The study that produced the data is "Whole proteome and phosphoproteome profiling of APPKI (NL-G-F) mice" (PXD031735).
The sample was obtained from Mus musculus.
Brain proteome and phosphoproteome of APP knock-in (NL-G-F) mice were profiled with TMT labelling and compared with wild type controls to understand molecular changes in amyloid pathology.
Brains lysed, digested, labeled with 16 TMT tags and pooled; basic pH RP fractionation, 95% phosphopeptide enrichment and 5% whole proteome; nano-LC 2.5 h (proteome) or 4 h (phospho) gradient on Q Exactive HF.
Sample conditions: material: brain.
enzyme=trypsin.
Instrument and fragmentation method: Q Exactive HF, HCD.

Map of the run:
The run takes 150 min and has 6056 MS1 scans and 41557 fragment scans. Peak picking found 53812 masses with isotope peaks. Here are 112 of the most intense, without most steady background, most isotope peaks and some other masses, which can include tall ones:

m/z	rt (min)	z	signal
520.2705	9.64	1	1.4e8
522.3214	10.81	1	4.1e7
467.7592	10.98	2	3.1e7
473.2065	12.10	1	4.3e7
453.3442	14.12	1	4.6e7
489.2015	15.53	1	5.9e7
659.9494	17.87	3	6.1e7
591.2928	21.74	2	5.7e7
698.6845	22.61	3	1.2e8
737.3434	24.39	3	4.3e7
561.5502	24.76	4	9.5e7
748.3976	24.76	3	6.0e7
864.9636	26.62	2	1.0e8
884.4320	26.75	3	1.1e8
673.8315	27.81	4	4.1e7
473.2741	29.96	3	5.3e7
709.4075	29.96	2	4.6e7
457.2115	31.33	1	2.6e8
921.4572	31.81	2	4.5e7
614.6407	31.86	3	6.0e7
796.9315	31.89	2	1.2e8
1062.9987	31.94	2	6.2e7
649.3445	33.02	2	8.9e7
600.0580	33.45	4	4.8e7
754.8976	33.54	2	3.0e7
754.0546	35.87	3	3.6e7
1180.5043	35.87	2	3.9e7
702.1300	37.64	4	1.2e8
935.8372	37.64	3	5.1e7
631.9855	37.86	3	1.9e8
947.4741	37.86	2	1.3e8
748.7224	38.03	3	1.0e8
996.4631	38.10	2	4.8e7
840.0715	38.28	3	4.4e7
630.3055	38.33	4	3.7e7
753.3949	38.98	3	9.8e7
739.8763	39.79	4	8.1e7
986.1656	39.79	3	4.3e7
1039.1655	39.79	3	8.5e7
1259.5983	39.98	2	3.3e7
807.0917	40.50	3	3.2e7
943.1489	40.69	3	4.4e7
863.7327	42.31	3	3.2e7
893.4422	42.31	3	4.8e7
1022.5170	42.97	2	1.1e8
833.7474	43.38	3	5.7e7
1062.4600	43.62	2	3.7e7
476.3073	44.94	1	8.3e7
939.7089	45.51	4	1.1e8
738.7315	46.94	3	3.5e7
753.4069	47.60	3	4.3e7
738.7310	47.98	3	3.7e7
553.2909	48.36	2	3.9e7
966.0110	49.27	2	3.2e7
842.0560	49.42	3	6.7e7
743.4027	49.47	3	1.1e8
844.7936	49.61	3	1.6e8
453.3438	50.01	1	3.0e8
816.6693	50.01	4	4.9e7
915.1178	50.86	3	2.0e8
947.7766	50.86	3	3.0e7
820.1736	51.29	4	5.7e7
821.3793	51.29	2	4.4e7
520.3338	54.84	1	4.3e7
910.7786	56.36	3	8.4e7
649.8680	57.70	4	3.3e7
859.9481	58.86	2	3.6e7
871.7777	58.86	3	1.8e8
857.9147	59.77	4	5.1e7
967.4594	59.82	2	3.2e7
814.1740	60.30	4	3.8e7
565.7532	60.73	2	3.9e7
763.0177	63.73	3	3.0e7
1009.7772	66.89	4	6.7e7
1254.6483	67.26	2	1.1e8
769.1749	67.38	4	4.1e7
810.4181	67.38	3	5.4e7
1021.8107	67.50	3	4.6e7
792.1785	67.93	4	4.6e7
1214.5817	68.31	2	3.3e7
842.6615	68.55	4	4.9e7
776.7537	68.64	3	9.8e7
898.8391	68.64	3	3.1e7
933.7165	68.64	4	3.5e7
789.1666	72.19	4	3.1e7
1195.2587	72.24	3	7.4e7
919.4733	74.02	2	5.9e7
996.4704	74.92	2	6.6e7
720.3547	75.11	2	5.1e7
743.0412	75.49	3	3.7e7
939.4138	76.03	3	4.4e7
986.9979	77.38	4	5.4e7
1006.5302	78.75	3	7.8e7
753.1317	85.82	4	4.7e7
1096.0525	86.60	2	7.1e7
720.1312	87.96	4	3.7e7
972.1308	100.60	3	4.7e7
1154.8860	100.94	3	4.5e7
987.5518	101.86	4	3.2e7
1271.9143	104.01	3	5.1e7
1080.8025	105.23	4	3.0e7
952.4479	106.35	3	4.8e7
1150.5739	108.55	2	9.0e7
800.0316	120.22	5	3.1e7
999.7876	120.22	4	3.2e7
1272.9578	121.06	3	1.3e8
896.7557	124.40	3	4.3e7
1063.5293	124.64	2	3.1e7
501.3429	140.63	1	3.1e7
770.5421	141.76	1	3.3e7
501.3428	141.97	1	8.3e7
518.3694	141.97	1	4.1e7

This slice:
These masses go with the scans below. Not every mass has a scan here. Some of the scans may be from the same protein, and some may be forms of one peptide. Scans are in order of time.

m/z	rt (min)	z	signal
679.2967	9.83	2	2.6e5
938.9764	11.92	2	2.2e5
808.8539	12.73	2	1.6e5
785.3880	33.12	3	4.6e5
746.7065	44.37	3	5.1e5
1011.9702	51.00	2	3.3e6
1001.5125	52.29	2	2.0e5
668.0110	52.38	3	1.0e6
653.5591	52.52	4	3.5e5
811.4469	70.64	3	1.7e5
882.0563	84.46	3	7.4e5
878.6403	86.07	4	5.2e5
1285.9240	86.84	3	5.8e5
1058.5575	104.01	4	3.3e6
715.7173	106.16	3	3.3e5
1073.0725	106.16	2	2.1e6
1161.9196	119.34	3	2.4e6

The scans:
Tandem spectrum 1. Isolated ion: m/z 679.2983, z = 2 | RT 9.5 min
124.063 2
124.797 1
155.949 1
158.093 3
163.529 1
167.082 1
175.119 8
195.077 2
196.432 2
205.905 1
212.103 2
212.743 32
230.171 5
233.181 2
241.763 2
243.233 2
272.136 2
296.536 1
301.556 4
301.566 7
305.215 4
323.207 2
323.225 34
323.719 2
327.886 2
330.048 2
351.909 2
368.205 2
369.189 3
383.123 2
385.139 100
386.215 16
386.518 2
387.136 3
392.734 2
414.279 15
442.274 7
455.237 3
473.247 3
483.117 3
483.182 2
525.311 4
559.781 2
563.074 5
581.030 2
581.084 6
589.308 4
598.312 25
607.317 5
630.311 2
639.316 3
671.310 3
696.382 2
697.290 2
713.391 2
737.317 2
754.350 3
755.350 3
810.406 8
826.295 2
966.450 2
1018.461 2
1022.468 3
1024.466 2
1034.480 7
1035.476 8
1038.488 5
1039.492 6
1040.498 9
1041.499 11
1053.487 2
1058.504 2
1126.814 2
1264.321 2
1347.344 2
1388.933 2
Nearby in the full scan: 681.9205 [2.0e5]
Best hit: (tmtpro)-HM(ox)SES(ph)PNR, 60% or (tmtpro)-HM(ox)S(ph)ESPNR, 40%
The site of the modification is ambiguous.
Identified fragments (top candidate):
175.119: y1
386.215: y3
442.274: b1
589.308: b2
158.093: y1-17
272.136: y2-17
368.205: y3-18
369.189: y3-17
455.237: y4-98
671.310: y6-98
525.311: b2-64
414.279: a1
630.311: prec-98(2+)
305.215: cleaved tag

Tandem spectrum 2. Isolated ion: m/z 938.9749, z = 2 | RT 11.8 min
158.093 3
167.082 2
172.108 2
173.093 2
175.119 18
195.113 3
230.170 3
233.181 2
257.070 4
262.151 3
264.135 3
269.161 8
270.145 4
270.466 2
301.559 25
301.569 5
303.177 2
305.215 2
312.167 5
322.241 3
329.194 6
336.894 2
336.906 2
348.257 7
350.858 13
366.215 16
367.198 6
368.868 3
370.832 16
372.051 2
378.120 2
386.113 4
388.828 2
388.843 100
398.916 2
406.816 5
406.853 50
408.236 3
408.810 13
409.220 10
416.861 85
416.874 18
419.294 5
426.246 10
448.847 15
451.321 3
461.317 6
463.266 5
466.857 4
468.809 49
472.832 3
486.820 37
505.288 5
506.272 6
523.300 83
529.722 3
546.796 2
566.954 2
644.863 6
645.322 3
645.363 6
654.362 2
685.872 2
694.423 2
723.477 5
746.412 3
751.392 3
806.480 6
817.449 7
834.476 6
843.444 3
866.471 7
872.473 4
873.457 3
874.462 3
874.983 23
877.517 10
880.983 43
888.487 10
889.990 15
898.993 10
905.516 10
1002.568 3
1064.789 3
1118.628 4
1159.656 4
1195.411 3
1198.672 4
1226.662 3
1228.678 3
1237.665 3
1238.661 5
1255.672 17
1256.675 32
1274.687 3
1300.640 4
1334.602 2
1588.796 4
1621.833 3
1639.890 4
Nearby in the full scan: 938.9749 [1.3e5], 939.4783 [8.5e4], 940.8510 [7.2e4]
Best hit: (tmtpro)-RGSSAAAPPSS(ph)PPPGR as its M+1 isotope, 95%
Identified fragments:
175.119: y1
329.194: y3
426.246: y4
523.300: y5
461.317: b1
834.476: b6
905.516: b7
1002.568: b8
158.093: y1-17
312.167: y3-17
408.236: y4-18
409.220: y4-17
506.272: y5-17
873.457: y9-98
746.412: b5-17
817.449: b6-17
888.487: b7-17
1255.672: b11-98
806.480: a6
877.517: a7
305.215: cleaved tag
874.462: y9-98 M+1
1256.675: b11-98 M+1

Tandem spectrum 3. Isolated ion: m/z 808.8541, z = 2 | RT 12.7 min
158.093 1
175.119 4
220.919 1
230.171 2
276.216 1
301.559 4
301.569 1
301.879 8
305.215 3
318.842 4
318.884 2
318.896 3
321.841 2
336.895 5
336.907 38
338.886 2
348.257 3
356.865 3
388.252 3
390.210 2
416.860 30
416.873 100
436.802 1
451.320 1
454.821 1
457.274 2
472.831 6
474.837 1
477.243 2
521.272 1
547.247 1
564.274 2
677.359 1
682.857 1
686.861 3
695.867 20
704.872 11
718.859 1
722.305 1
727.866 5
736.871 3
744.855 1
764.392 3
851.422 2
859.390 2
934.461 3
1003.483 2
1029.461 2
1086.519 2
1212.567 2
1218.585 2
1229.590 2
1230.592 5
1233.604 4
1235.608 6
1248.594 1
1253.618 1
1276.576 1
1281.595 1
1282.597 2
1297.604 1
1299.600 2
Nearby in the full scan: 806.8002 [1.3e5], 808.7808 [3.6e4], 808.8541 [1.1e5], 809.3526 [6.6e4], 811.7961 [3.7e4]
Best hit: (tmtpro)-M(ox)S(ph)M(ox)SSISSGSAR, 90%
Identified fragments:
175.119: y1
390.210: y4
477.243: y5
564.274: y6
677.359: y7
764.392: y8
851.422: y9
158.093: y1-17
547.247: y6-17
934.461: y10-64
521.272: b2-98
305.215: cleaved tag

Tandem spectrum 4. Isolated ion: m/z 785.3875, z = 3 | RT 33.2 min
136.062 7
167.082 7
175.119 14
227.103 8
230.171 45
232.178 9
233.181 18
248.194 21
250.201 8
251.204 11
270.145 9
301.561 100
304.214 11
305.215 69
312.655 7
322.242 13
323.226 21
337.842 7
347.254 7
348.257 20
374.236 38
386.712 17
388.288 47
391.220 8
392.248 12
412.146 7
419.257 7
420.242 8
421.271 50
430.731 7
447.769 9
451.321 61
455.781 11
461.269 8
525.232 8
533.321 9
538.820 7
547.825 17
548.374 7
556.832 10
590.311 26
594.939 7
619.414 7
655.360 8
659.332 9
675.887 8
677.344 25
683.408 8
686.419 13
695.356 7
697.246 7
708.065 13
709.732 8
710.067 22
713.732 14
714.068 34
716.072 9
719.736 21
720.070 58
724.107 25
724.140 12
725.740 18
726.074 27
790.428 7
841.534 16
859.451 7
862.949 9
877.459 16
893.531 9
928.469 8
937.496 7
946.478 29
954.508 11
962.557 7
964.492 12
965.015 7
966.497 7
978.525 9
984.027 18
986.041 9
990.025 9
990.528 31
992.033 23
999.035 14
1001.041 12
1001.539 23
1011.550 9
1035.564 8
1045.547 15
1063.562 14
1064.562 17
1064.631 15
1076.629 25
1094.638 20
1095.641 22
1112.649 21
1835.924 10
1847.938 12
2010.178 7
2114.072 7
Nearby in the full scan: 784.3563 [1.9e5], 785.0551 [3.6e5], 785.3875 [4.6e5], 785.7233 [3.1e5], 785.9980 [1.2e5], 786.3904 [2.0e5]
Best hit: (tmtpro)-SSESLS(ph)SVPSS(ph)PHRK(tmtpro) as its M+1 isotope, 45% or (tmtpro)-SSESLSS(ph)VPSS(ph)PHRK(tmtpro) as its M+1 isotope, 25% or (tmtpro)-SS(ph)ESLSSVPSS(ph)PHRK(tmtpro) as its M+1 isotope, 10% or (tmtpro)-S(ph)SESLSSVPSS(ph)PHRK(tmtpro) as its M+1 isotope, 5%
The site of the modification is ambiguous.
Identified fragments (top candidate):
451.321: y1
304.214: y2(2+)
841.534: y4
421.271: y4(2+)
392.248: b1
695.356: b4
990.528: y5-18
455.781: y5-98(2+)
1094.638: y7-98
547.825: y7-98(2+)
461.269: b2-18
590.311: b3-18
677.344: b4-18
790.428: b5-18
877.459: b6-98
964.492: b7-98
1063.562: b8-98
391.220: int(PHR)
305.215: cleaved tag
1064.562: b8-98 M+1
1095.641: y7-98 M+1

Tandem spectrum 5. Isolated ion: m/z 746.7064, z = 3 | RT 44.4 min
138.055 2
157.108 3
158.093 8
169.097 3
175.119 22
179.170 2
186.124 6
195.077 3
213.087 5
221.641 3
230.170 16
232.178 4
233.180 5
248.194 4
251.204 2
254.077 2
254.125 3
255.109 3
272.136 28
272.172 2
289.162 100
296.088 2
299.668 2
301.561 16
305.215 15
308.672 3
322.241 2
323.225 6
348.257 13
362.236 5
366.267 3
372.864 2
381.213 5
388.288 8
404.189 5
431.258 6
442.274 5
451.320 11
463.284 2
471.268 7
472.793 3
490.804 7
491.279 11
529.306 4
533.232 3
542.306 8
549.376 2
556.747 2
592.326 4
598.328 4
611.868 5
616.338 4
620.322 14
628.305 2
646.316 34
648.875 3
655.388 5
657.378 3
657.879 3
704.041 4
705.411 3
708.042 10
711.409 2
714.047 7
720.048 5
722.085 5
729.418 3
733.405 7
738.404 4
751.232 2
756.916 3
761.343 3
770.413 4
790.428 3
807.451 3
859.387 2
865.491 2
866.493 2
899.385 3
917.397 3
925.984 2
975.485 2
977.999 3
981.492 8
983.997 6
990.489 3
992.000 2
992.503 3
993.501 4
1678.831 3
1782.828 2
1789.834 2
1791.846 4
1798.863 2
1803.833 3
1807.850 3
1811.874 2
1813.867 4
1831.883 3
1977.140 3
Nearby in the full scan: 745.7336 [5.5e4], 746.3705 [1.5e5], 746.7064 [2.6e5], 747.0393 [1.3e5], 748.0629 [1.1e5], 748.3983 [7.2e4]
Best hit: (tmtpro)-GEELGK(tmtpro)SS(ph)DLEDNR as its M+1 isotope, 85% or (tmtpro)-GEELGK(tmtpro)S(ph)SDLEDNR as its M+1 isotope, 15%
The site of the modification is ambiguous.
Identified fragments (top candidate):
175.119: y1
289.162: y2
404.189: y3
533.232: y4
646.316: y5
761.343: y6
362.236: b1
491.279: b2
620.322: b3
733.405: b4
790.428: b5
611.868: b6(2+)
655.388: b7(2+)
157.108: y1-18
158.093: y1-17
272.136: y2-17
628.305: y5-18
917.397: y8-98
925.984: b12-98(2+)
463.284: a2
592.326: a3
705.411: a4
305.215: cleaved tag

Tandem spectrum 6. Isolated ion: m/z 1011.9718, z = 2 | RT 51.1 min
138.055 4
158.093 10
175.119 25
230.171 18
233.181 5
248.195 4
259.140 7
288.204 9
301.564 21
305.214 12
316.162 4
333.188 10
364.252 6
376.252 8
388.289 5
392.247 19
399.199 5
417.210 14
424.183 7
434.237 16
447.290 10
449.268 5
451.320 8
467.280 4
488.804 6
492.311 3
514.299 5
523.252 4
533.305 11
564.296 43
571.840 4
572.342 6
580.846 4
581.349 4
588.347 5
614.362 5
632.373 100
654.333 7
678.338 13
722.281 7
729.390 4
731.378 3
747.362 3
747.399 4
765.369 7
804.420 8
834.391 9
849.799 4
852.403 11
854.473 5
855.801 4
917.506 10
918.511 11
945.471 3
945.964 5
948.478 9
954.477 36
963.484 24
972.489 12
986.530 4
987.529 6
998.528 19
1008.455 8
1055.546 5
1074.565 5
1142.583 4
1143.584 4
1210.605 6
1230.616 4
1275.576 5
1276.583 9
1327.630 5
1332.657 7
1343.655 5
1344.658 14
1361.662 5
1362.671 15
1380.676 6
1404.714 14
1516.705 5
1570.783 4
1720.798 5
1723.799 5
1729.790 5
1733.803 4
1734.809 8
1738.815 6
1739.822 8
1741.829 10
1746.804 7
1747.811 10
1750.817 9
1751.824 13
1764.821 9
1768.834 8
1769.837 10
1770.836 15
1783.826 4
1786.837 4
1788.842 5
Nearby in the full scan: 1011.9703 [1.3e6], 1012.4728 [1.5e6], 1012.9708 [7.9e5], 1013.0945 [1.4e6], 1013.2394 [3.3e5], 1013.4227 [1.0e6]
Best hit: (tmtpro)-SGDNSSSS(ph)LGDVVTGTR, 75% or (tmtpro)-SGDNSSS(ph)SLGDVVTGTR, 20%
The site of the modification is ambiguous.
Identified fragments (top candidate):
175.119: y1
333.188: y3
434.237: y4
533.305: y5
632.373: y6
747.399: y7
804.420: y8
917.506: y9
392.247: b1
449.268: b2
564.296: b3
678.338: b4
765.369: b5
852.403: b6
158.093: y1-17
259.140: y2-17
316.162: y3-17
417.210: y4-17
614.362: y6-18
729.390: y7-18
986.530: y10-98
1361.662: y14-98
747.362: b5-18
834.391: b6-18
1008.455: b8-98
364.252: a1
305.214: cleaved tag
918.511: y9 M+1

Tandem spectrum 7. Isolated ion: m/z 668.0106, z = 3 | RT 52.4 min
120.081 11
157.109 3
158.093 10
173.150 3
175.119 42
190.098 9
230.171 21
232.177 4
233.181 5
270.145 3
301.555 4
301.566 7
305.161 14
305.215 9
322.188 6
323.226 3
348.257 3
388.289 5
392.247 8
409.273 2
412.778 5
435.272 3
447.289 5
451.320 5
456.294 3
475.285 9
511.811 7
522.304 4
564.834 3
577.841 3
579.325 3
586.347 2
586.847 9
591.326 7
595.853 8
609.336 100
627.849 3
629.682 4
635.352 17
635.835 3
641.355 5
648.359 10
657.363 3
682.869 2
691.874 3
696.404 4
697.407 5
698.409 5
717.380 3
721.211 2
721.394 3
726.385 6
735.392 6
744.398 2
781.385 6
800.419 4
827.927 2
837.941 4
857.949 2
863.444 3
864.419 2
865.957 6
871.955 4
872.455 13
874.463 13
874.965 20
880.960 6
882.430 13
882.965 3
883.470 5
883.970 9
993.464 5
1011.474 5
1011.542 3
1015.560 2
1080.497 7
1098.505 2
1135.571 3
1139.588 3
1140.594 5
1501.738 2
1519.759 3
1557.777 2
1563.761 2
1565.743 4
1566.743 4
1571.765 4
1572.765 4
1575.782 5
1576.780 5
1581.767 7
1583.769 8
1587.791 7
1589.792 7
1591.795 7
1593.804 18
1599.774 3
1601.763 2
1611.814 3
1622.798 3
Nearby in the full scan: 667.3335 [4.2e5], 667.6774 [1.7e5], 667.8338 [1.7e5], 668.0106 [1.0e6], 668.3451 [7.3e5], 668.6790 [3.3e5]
Best hit: (tmtpro)-SK(tmtpro)S(ph)ETGDSSIFR, 98%
Identified fragments:
175.119: y1
322.188: y2
435.272: y3
522.304: y4
609.336: y5
781.385: y7
882.430: y8
1011.474: y9
392.247: b1
412.778: b2(2+)
157.109: y1-18
158.093: y1-17
305.161: y2-17
591.326: y5-18
864.419: y8-18
993.464: y9-18
1080.497: y10-98
447.289: b3-98(2+)
511.811: b4-98(2+)
648.359: b7-98(2+)
691.874: b8-98(2+)
735.392: b9-98(2+)
635.352: prec-98(3+)
120.081: immonium F
305.215: cleaved tag

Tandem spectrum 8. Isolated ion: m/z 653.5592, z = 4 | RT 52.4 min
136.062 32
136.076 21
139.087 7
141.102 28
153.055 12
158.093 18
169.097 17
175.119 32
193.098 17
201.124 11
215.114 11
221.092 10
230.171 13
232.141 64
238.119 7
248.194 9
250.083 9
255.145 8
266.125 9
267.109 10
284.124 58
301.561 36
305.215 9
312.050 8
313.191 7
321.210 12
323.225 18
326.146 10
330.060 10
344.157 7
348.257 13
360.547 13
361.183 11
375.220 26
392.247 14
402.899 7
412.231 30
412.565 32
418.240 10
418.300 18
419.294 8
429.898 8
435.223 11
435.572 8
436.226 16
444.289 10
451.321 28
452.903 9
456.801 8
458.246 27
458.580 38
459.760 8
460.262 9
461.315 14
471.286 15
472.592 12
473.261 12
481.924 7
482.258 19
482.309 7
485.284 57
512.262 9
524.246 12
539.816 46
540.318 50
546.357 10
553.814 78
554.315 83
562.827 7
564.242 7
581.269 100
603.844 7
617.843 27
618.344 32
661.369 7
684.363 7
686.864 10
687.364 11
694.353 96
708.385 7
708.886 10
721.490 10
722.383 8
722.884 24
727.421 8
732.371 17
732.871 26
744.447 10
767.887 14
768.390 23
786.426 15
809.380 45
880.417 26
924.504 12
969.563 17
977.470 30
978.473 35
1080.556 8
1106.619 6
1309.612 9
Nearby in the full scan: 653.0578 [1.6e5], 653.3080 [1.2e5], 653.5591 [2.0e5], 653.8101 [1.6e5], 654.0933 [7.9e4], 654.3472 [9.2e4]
Best hit: [+304.2071]-RPWPQHQC[+58.0055]S[+79.9663]APADLGYEGR as its M+1 isotope, 90%
Identified fragments:
175.119: y1
232.141: y2
361.183: y3
524.246: y4
581.269: y5
694.353: y6
809.380: y7
880.417: y8
977.470: y9
461.315: b1
744.447: b3
969.563: b5
485.284: b5(2+)
1106.619: b6
553.814: b6(2+)
617.843: b7(2+)
412.231: b7(3+)
158.093: y1-17
215.114: y2-17
344.157: y3-17
564.242: y5-17
727.421: b3-17
284.124: int(PAD)
136.076: immonium Y
305.215: cleaved tag
412.565: b7(3+) M+1
554.315: b6(2+) M+1
618.344: b7(2+) M+1
978.473: y9 M+1

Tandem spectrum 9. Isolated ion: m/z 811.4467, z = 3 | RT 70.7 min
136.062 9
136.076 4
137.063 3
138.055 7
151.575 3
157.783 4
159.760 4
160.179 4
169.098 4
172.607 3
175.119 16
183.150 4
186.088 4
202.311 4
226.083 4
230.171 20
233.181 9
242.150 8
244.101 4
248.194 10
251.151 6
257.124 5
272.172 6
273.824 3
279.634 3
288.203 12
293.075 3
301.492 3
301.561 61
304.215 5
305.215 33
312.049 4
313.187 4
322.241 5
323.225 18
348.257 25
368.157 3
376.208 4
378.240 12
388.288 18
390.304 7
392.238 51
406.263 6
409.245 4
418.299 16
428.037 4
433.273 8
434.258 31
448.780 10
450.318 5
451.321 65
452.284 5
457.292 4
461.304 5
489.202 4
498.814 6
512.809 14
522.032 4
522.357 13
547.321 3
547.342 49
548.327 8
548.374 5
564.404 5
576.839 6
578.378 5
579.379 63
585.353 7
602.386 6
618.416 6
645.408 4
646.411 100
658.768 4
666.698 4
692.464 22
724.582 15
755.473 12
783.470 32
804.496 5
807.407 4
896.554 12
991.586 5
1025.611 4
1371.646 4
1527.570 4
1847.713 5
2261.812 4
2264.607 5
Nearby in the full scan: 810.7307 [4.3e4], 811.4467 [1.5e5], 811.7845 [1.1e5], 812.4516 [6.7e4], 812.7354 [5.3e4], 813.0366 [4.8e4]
Best hit: [+304.2071]-EIVHIQAGQC[+58.0055]GNQIGAK[+304.2071], 45% or [+304.2071]-EIVHLQAGQC[+58.0055]GNQIGAK[+304.2071], 45%
These differ only by I and L, which have the same mass.
Identified fragments (top candidate):
451.321: y1
522.357: y2
579.379: y3
692.464: y4
991.586: y7
434.258: b1
547.342: b2
646.411: b3
783.470: b4
392.238: b4(2+)
896.554: b5
448.780: b5(2+)
512.809: b6(2+)
548.327: b7(2+)
576.839: b8(2+)
406.263: a1
618.416: a3
755.473: a4
186.088: int(GQ)
242.150: int(IQ)
251.151: int(HI)
257.124: int(QAG)
313.187: int(IQA)
305.215: cleaved tag

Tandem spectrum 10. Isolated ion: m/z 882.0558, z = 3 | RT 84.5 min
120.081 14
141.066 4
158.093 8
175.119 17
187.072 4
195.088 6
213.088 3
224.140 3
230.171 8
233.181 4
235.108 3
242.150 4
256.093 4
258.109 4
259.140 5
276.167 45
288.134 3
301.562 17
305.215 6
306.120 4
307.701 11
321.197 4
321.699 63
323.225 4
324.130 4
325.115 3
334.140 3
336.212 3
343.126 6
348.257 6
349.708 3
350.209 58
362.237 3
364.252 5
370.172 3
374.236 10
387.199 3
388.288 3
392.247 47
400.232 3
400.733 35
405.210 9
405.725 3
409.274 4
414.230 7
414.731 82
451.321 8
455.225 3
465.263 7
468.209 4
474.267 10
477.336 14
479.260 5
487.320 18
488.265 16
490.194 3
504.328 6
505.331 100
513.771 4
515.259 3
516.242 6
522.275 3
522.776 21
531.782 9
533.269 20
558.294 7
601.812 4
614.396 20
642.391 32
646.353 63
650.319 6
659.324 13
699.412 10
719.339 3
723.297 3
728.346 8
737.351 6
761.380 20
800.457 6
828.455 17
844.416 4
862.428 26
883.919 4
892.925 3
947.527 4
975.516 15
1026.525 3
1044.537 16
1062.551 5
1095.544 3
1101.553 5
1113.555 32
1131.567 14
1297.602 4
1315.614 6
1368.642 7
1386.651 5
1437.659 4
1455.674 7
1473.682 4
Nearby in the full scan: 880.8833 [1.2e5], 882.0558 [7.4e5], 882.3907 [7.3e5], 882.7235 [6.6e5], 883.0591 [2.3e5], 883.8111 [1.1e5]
Best hit: (tmtpro)-SLHGEFS(ph)ASDS(ph)SLTDIQETR, 65% or (tmtpro)-SLHGEFSAS(ph)DSS(ph)LTDIQETR, 20% or (tmtpro)-SLHGEFSAS(ph)DSSLT(ph)DIQETR, 10%
The site of the modification is ambiguous.
Identified fragments (top candidate):
175.119: y1
276.167: y2
405.210: y3
533.269: y4
646.353: y5
761.380: y6
862.428: y7
1062.551: y9
392.247: b1
505.331: b2
642.391: b3
321.699: b3(2+)
699.412: b4
350.209: b4(2+)
828.455: b5
414.731: b5(2+)
975.516: b6
488.265: b6(2+)
158.093: y1-17
259.140: y2-17
387.199: y3-18
515.259: y4-18
516.242: y4-17
844.416: y7-18
1131.567: y10-98
487.320: b2-18
405.725: b5-18(2+)
479.260: b6-18(2+)
1044.537: b7-98
522.776: b7-98(2+)
558.294: b8-98(2+)
601.812: b9-98(2+)
659.324: b10-98(2+)
364.252: a1
477.336: a2
614.396: a3
800.457: a5
947.527: a6
187.072: int(GE)
195.088: int(HG)
242.150: int(IQ)
258.109: int(QE)
306.120: int(HGE-18)
324.130: int(HGE)
334.140: int(GEF)
120.081: immonium F
305.215: cleaved tag

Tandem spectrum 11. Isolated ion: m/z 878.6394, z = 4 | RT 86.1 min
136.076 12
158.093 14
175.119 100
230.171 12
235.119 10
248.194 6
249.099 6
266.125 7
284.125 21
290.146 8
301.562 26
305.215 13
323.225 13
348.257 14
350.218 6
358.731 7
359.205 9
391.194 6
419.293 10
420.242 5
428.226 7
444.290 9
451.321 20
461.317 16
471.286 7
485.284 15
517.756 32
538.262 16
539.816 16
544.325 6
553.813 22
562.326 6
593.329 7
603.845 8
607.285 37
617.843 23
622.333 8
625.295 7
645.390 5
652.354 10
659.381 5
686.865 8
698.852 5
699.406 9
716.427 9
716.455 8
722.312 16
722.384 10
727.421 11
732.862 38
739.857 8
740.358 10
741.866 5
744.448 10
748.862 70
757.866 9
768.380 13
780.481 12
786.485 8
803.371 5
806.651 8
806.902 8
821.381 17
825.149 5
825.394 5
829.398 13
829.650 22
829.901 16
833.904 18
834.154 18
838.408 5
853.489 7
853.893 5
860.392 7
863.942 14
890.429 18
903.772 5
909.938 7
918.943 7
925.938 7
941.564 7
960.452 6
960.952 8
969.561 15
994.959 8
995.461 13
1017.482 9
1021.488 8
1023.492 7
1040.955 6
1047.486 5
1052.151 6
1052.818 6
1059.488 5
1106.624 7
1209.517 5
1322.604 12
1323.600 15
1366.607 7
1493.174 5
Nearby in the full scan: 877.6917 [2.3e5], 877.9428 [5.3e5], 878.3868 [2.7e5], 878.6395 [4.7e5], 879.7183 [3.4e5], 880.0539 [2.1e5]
Best hit: [+304.2071]-RPWPQHQC[+58.0055]S[+79.9663]APADLGYEGRVDS[+79.9663]FTDR as its M+1 isotope, 90%
Identified fragments:
175.119: y1
290.146: y2
391.194: y3
538.262: y4
461.317: b1
744.448: b3
969.561: b5
485.284: b5(2+)
1106.624: b6
553.813: b6(2+)
617.843: b7(2+)
158.093: y1-17
607.285: y5-98
722.312: y6-98
821.381: y7-98
517.756: y9-98(2+)
748.862: y13-98(2+)
925.938: y17-98(2+)
727.421: b3-17
732.862: b9-98(2+)
768.380: b10-98(2+)
909.938: b13-98(2+)
716.455: a3
941.564: a5
853.893: prec-98(4+)
266.125: int(QH)
284.125: int(PAD)
428.226: int(GRVD)
136.076: immonium Y
305.215: cleaved tag

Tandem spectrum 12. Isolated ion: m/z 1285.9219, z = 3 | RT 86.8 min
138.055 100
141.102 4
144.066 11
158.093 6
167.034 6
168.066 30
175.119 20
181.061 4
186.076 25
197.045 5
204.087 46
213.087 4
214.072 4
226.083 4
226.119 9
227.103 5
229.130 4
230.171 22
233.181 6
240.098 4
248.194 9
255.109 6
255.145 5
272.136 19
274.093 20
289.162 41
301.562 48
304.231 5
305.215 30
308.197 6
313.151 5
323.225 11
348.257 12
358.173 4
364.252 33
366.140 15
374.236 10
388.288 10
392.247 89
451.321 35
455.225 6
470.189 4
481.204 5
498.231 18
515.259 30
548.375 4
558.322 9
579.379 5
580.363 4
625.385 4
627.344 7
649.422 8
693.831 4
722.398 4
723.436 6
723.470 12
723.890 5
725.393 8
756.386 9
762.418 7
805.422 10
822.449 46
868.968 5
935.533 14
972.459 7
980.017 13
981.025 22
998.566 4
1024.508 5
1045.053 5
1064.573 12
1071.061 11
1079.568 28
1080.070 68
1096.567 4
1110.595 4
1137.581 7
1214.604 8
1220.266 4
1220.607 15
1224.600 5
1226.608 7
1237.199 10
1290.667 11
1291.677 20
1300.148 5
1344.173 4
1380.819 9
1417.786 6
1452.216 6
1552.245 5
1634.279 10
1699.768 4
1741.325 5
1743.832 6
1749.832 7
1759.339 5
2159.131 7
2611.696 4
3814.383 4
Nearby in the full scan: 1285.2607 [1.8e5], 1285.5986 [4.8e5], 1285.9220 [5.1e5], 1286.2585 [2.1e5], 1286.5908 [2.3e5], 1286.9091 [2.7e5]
Best hit: (tmtpro)-SPS(ph)SES(ph)EAEN(deam)VDAQPQSTVRPEEIPPIPENR as its M+1 isotope, 30% or (tmtpro)-SPS(ph)SES(ph)EAENVDAQ(deam)PQSTVRPEEIPPIPENR as its M+1 isotope, 30% or (tmtpro)-SPS(ph)SES(ph)EAENVDAQPQSTVRPEEIPPIPENR as its M+2 isotope, 15% or (tmtpro)-SPS(ph)S(ph)ESEAENVDAQPQSTVRPEEIPPIPENR as its M+2 isotope, 10%
Identified fragments (top candidate):
175.119: y1
289.162: y2
515.259: y4
725.393: y6
822.449: y7
935.533: y8
1064.573: y9
1290.667: y11
723.890: y12(2+)
980.017: y17(2+)
1079.568: y19(2+)
1344.173: y24(2+)
392.247: b1
158.093: y1-17
272.136: y2-17
498.231: y4-17
805.422: y7-17
1071.061: y19-17(2+)
1300.148: y23-17(2+)
558.322: b3-98
364.252: a1
308.197: int(IPP)
313.151: int(PQS)
305.215: cleaved tag
1080.070: y19(2+) M+1
1291.677: y11 M+1

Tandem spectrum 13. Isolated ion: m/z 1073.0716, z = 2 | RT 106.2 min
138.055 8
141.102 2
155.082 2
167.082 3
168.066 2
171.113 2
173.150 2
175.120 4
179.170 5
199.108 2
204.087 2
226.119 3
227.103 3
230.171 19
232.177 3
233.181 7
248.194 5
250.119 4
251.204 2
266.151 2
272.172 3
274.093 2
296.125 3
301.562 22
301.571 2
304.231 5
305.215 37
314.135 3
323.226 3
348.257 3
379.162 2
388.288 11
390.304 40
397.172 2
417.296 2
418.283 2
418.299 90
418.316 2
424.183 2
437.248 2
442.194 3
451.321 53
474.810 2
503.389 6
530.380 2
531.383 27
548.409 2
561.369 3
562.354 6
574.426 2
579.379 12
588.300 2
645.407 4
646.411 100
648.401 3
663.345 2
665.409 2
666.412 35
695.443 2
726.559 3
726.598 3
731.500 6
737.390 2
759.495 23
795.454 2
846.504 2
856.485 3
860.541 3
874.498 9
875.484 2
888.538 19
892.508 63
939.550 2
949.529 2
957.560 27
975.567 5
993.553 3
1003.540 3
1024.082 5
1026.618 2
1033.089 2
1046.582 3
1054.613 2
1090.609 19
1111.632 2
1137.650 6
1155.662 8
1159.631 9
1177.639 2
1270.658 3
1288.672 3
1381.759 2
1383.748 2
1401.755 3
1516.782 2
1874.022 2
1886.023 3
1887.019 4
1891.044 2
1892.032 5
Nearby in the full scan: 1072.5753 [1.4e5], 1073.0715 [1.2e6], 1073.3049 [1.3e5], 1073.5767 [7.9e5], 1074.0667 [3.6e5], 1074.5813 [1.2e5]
Best hit: (tmtpro)-LIDLES(ph)PTPESQK(tmtpro), 99%
Identified fragments:
451.321: y1
579.379: y2
666.412: y3
795.454: y4
892.508: y5
993.553: y6
1090.609: y7
418.299: b1
531.383: b2
646.411: b3
759.495: b4
888.538: b5
561.369: y2-18
562.354: y2-17
648.401: y3-18
874.498: y5-18
875.484: y5-17
1159.631: y8-98
1288.672: y9-98
1401.755: y10-98
1516.782: y11-98
957.560: b6-98
1054.613: b7-98
1155.662: b8-98
1381.759: b10-98
390.304: a1
503.389: a2
731.500: a4
860.541: a5
1024.082: prec-98(2+)
171.113: int(PT-28)
199.108: int(PT)
227.103: int(PE)
296.125: int(PES-18)
314.135: int(PES)
442.194: int(PESQ)
305.215: cleaved tag

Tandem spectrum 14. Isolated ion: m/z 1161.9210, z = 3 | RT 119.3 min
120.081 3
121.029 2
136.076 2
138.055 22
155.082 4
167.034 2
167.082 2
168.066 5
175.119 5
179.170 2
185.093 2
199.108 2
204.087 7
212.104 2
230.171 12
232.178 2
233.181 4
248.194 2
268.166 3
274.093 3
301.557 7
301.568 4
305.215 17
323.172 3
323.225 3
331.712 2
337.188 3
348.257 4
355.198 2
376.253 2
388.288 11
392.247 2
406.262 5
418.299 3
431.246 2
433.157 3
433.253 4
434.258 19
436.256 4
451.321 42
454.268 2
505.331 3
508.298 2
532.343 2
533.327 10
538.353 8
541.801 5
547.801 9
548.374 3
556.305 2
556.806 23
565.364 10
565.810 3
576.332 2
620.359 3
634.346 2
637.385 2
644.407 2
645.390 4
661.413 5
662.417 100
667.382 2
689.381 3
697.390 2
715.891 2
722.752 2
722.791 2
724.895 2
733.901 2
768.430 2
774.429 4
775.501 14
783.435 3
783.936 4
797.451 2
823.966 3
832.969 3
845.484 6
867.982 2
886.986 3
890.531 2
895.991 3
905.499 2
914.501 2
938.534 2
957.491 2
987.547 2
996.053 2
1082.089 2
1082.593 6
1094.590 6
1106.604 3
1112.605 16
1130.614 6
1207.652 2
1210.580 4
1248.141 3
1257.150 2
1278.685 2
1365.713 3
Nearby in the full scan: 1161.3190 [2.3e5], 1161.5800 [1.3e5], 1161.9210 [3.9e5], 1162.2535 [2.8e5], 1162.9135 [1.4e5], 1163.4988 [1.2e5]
Best hit: (tmtpro)-EVSS(ph)RPSTPGLSVVS(ph)GISATSEDIPNK(tmtpro) as its M+1 isotope, 25% or (tmtpro)-EVSS(ph)RPSTPGLS(ph)VVSGISATSEDIPNK(tmtpro) as its M+1 isotope, 25% or (tmtpro)-EVSSRPST(ph)PGLSVVS(ph)GISATSEDIPNK(tmtpro) as its M+1 isotope, 15% or (tmtpro)-EVSSRPST(ph)PGLS(ph)VVSGISATSEDIPNK(tmtpro) as its M+1 isotope, 10%
The site of the modification is ambiguous.
Identified fragments (top candidate):
451.321: y1
565.364: y2
662.417: y3
331.712: y3(2+)
775.501: y4
890.531: y5
1106.604: y7
1207.652: y8
1278.685: y9
1365.713: y10
434.258: b1
533.327: b2
620.359: b3
644.407: y3-18
645.390: y3-17
689.381: b4-98
845.484: b5-98
1130.614: b8-98
1210.580: b8-18
565.810: b8-98(2+)
406.262: a1
505.331: a2
155.082: int(PG)
167.082: int(PS-18)
185.093: int(PS)
199.108: int(TP)
212.104: int(PN)
268.166: int(PGL)
355.198: int(PGLS)
433.157: int(TSED)
454.268: int(PGLSV)
305.215: cleaved tag

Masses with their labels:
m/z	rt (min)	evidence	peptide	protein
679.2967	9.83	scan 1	(tmtpro)-HM(ox)SES(ph)PNR (site uncertain)	Ppig
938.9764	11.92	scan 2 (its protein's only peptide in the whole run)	(tmtpro)-RGSSAAAPPSS(ph)PPPGR as its M+1 isotope	Stk32c (rests on one peptide)
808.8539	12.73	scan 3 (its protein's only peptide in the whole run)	(tmtpro)-M(ox)S(ph)M(ox)SSISSGSAR	Stk32c (rests on one peptide)
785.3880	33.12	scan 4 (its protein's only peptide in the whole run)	(tmtpro)-SSESLS(ph)SVPSS(ph)PHRK(tmtpro) as its M+1 isotope (site uncertain)	Dop1b (rests on one peptide)
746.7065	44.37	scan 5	(tmtpro)-GEELGK(tmtpro)SS(ph)DLEDNR as its M+1 isotope (site uncertain)	Sipa1l1
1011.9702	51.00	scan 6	(tmtpro)-SGDNSSSS(ph)LGDVVTGTR (site uncertain)	Cacnb1
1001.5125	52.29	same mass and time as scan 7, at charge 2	(tmtpro)-SK(tmtpro)S(ph)ETGDSSIFR	Sipa1l1
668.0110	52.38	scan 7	(tmtpro)-SK(tmtpro)S(ph)ETGDSSIFR	Sipa1l1
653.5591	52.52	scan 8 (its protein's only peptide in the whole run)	[+304.2071]-RPWPQHQC[+58.0055]S[+79.9663]APADLGYEGR as its M+1 isotope	Ppm1e (rests on one peptide)
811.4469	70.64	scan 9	[+304.2071]-EIVHIQAGQC[+58.0055]GNQIGAK[+304.2071] (I or L uncertain)	Tubb4a (or a close relative)
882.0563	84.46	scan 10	(tmtpro)-SLHGEFS(ph)ASDS(ph)SLTDIQETR (site uncertain)	Sipa1l1
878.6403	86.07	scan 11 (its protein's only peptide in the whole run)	[+304.2071]-RPWPQHQC[+58.0055]S[+79.9663]APADLGYEGRVDS[+79.9663]FTDR as its M+1 isotope	Ppm1e (rests on one peptide)
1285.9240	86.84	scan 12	(tmtpro)-SPS(ph)SES(ph)EAEN(deam)VDAQPQSTVRPEEIPPIPENR as its M+1 isotope (modification uncertain)	Ppig
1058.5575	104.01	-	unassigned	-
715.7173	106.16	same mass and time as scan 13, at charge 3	(tmtpro)-LIDLES(ph)PTPESQK(tmtpro)	Sipa1l1
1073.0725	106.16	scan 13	(tmtpro)-LIDLES(ph)PTPESQK(tmtpro)	Sipa1l1
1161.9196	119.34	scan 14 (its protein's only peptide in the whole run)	(tmtpro)-EVSS(ph)RPSTPGLSVVS(ph)GISATSEDIPNK(tmtpro) as its M+1 isotope (only a guess)	Gapvd1, if the peptide is right (rests on one peptide)

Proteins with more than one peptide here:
- Scans 1 and 12: 2 peptides of Peptidyl-prolyl cis-trans isomerase G (Ppig, A2AR02). These scans cover residues 252-282 and 409-416 of its 752 residues.
- Scans 2 and 3: 2 peptides of Serine/threonine-protein kinase 32C (Stk32c, Q8QZV4). These scans cover residues 8-23 and 68-79 of its 488 residues.
- Scans 5, 7, 10 and 13: 4 peptides of Signal-induced proliferation-associated 1-like protein 1 (Sipa1l1, Q8C0T5). These scans cover residues 286-297, 304-317, 1523-1535 and 1618-1637 of its 1782 residues.
- Scans 8 and 11: 2 peptides of Protein phosphatase 1E (Ppm1e, Q80TL0). These scans cover residues 524-549 of its 749 residues.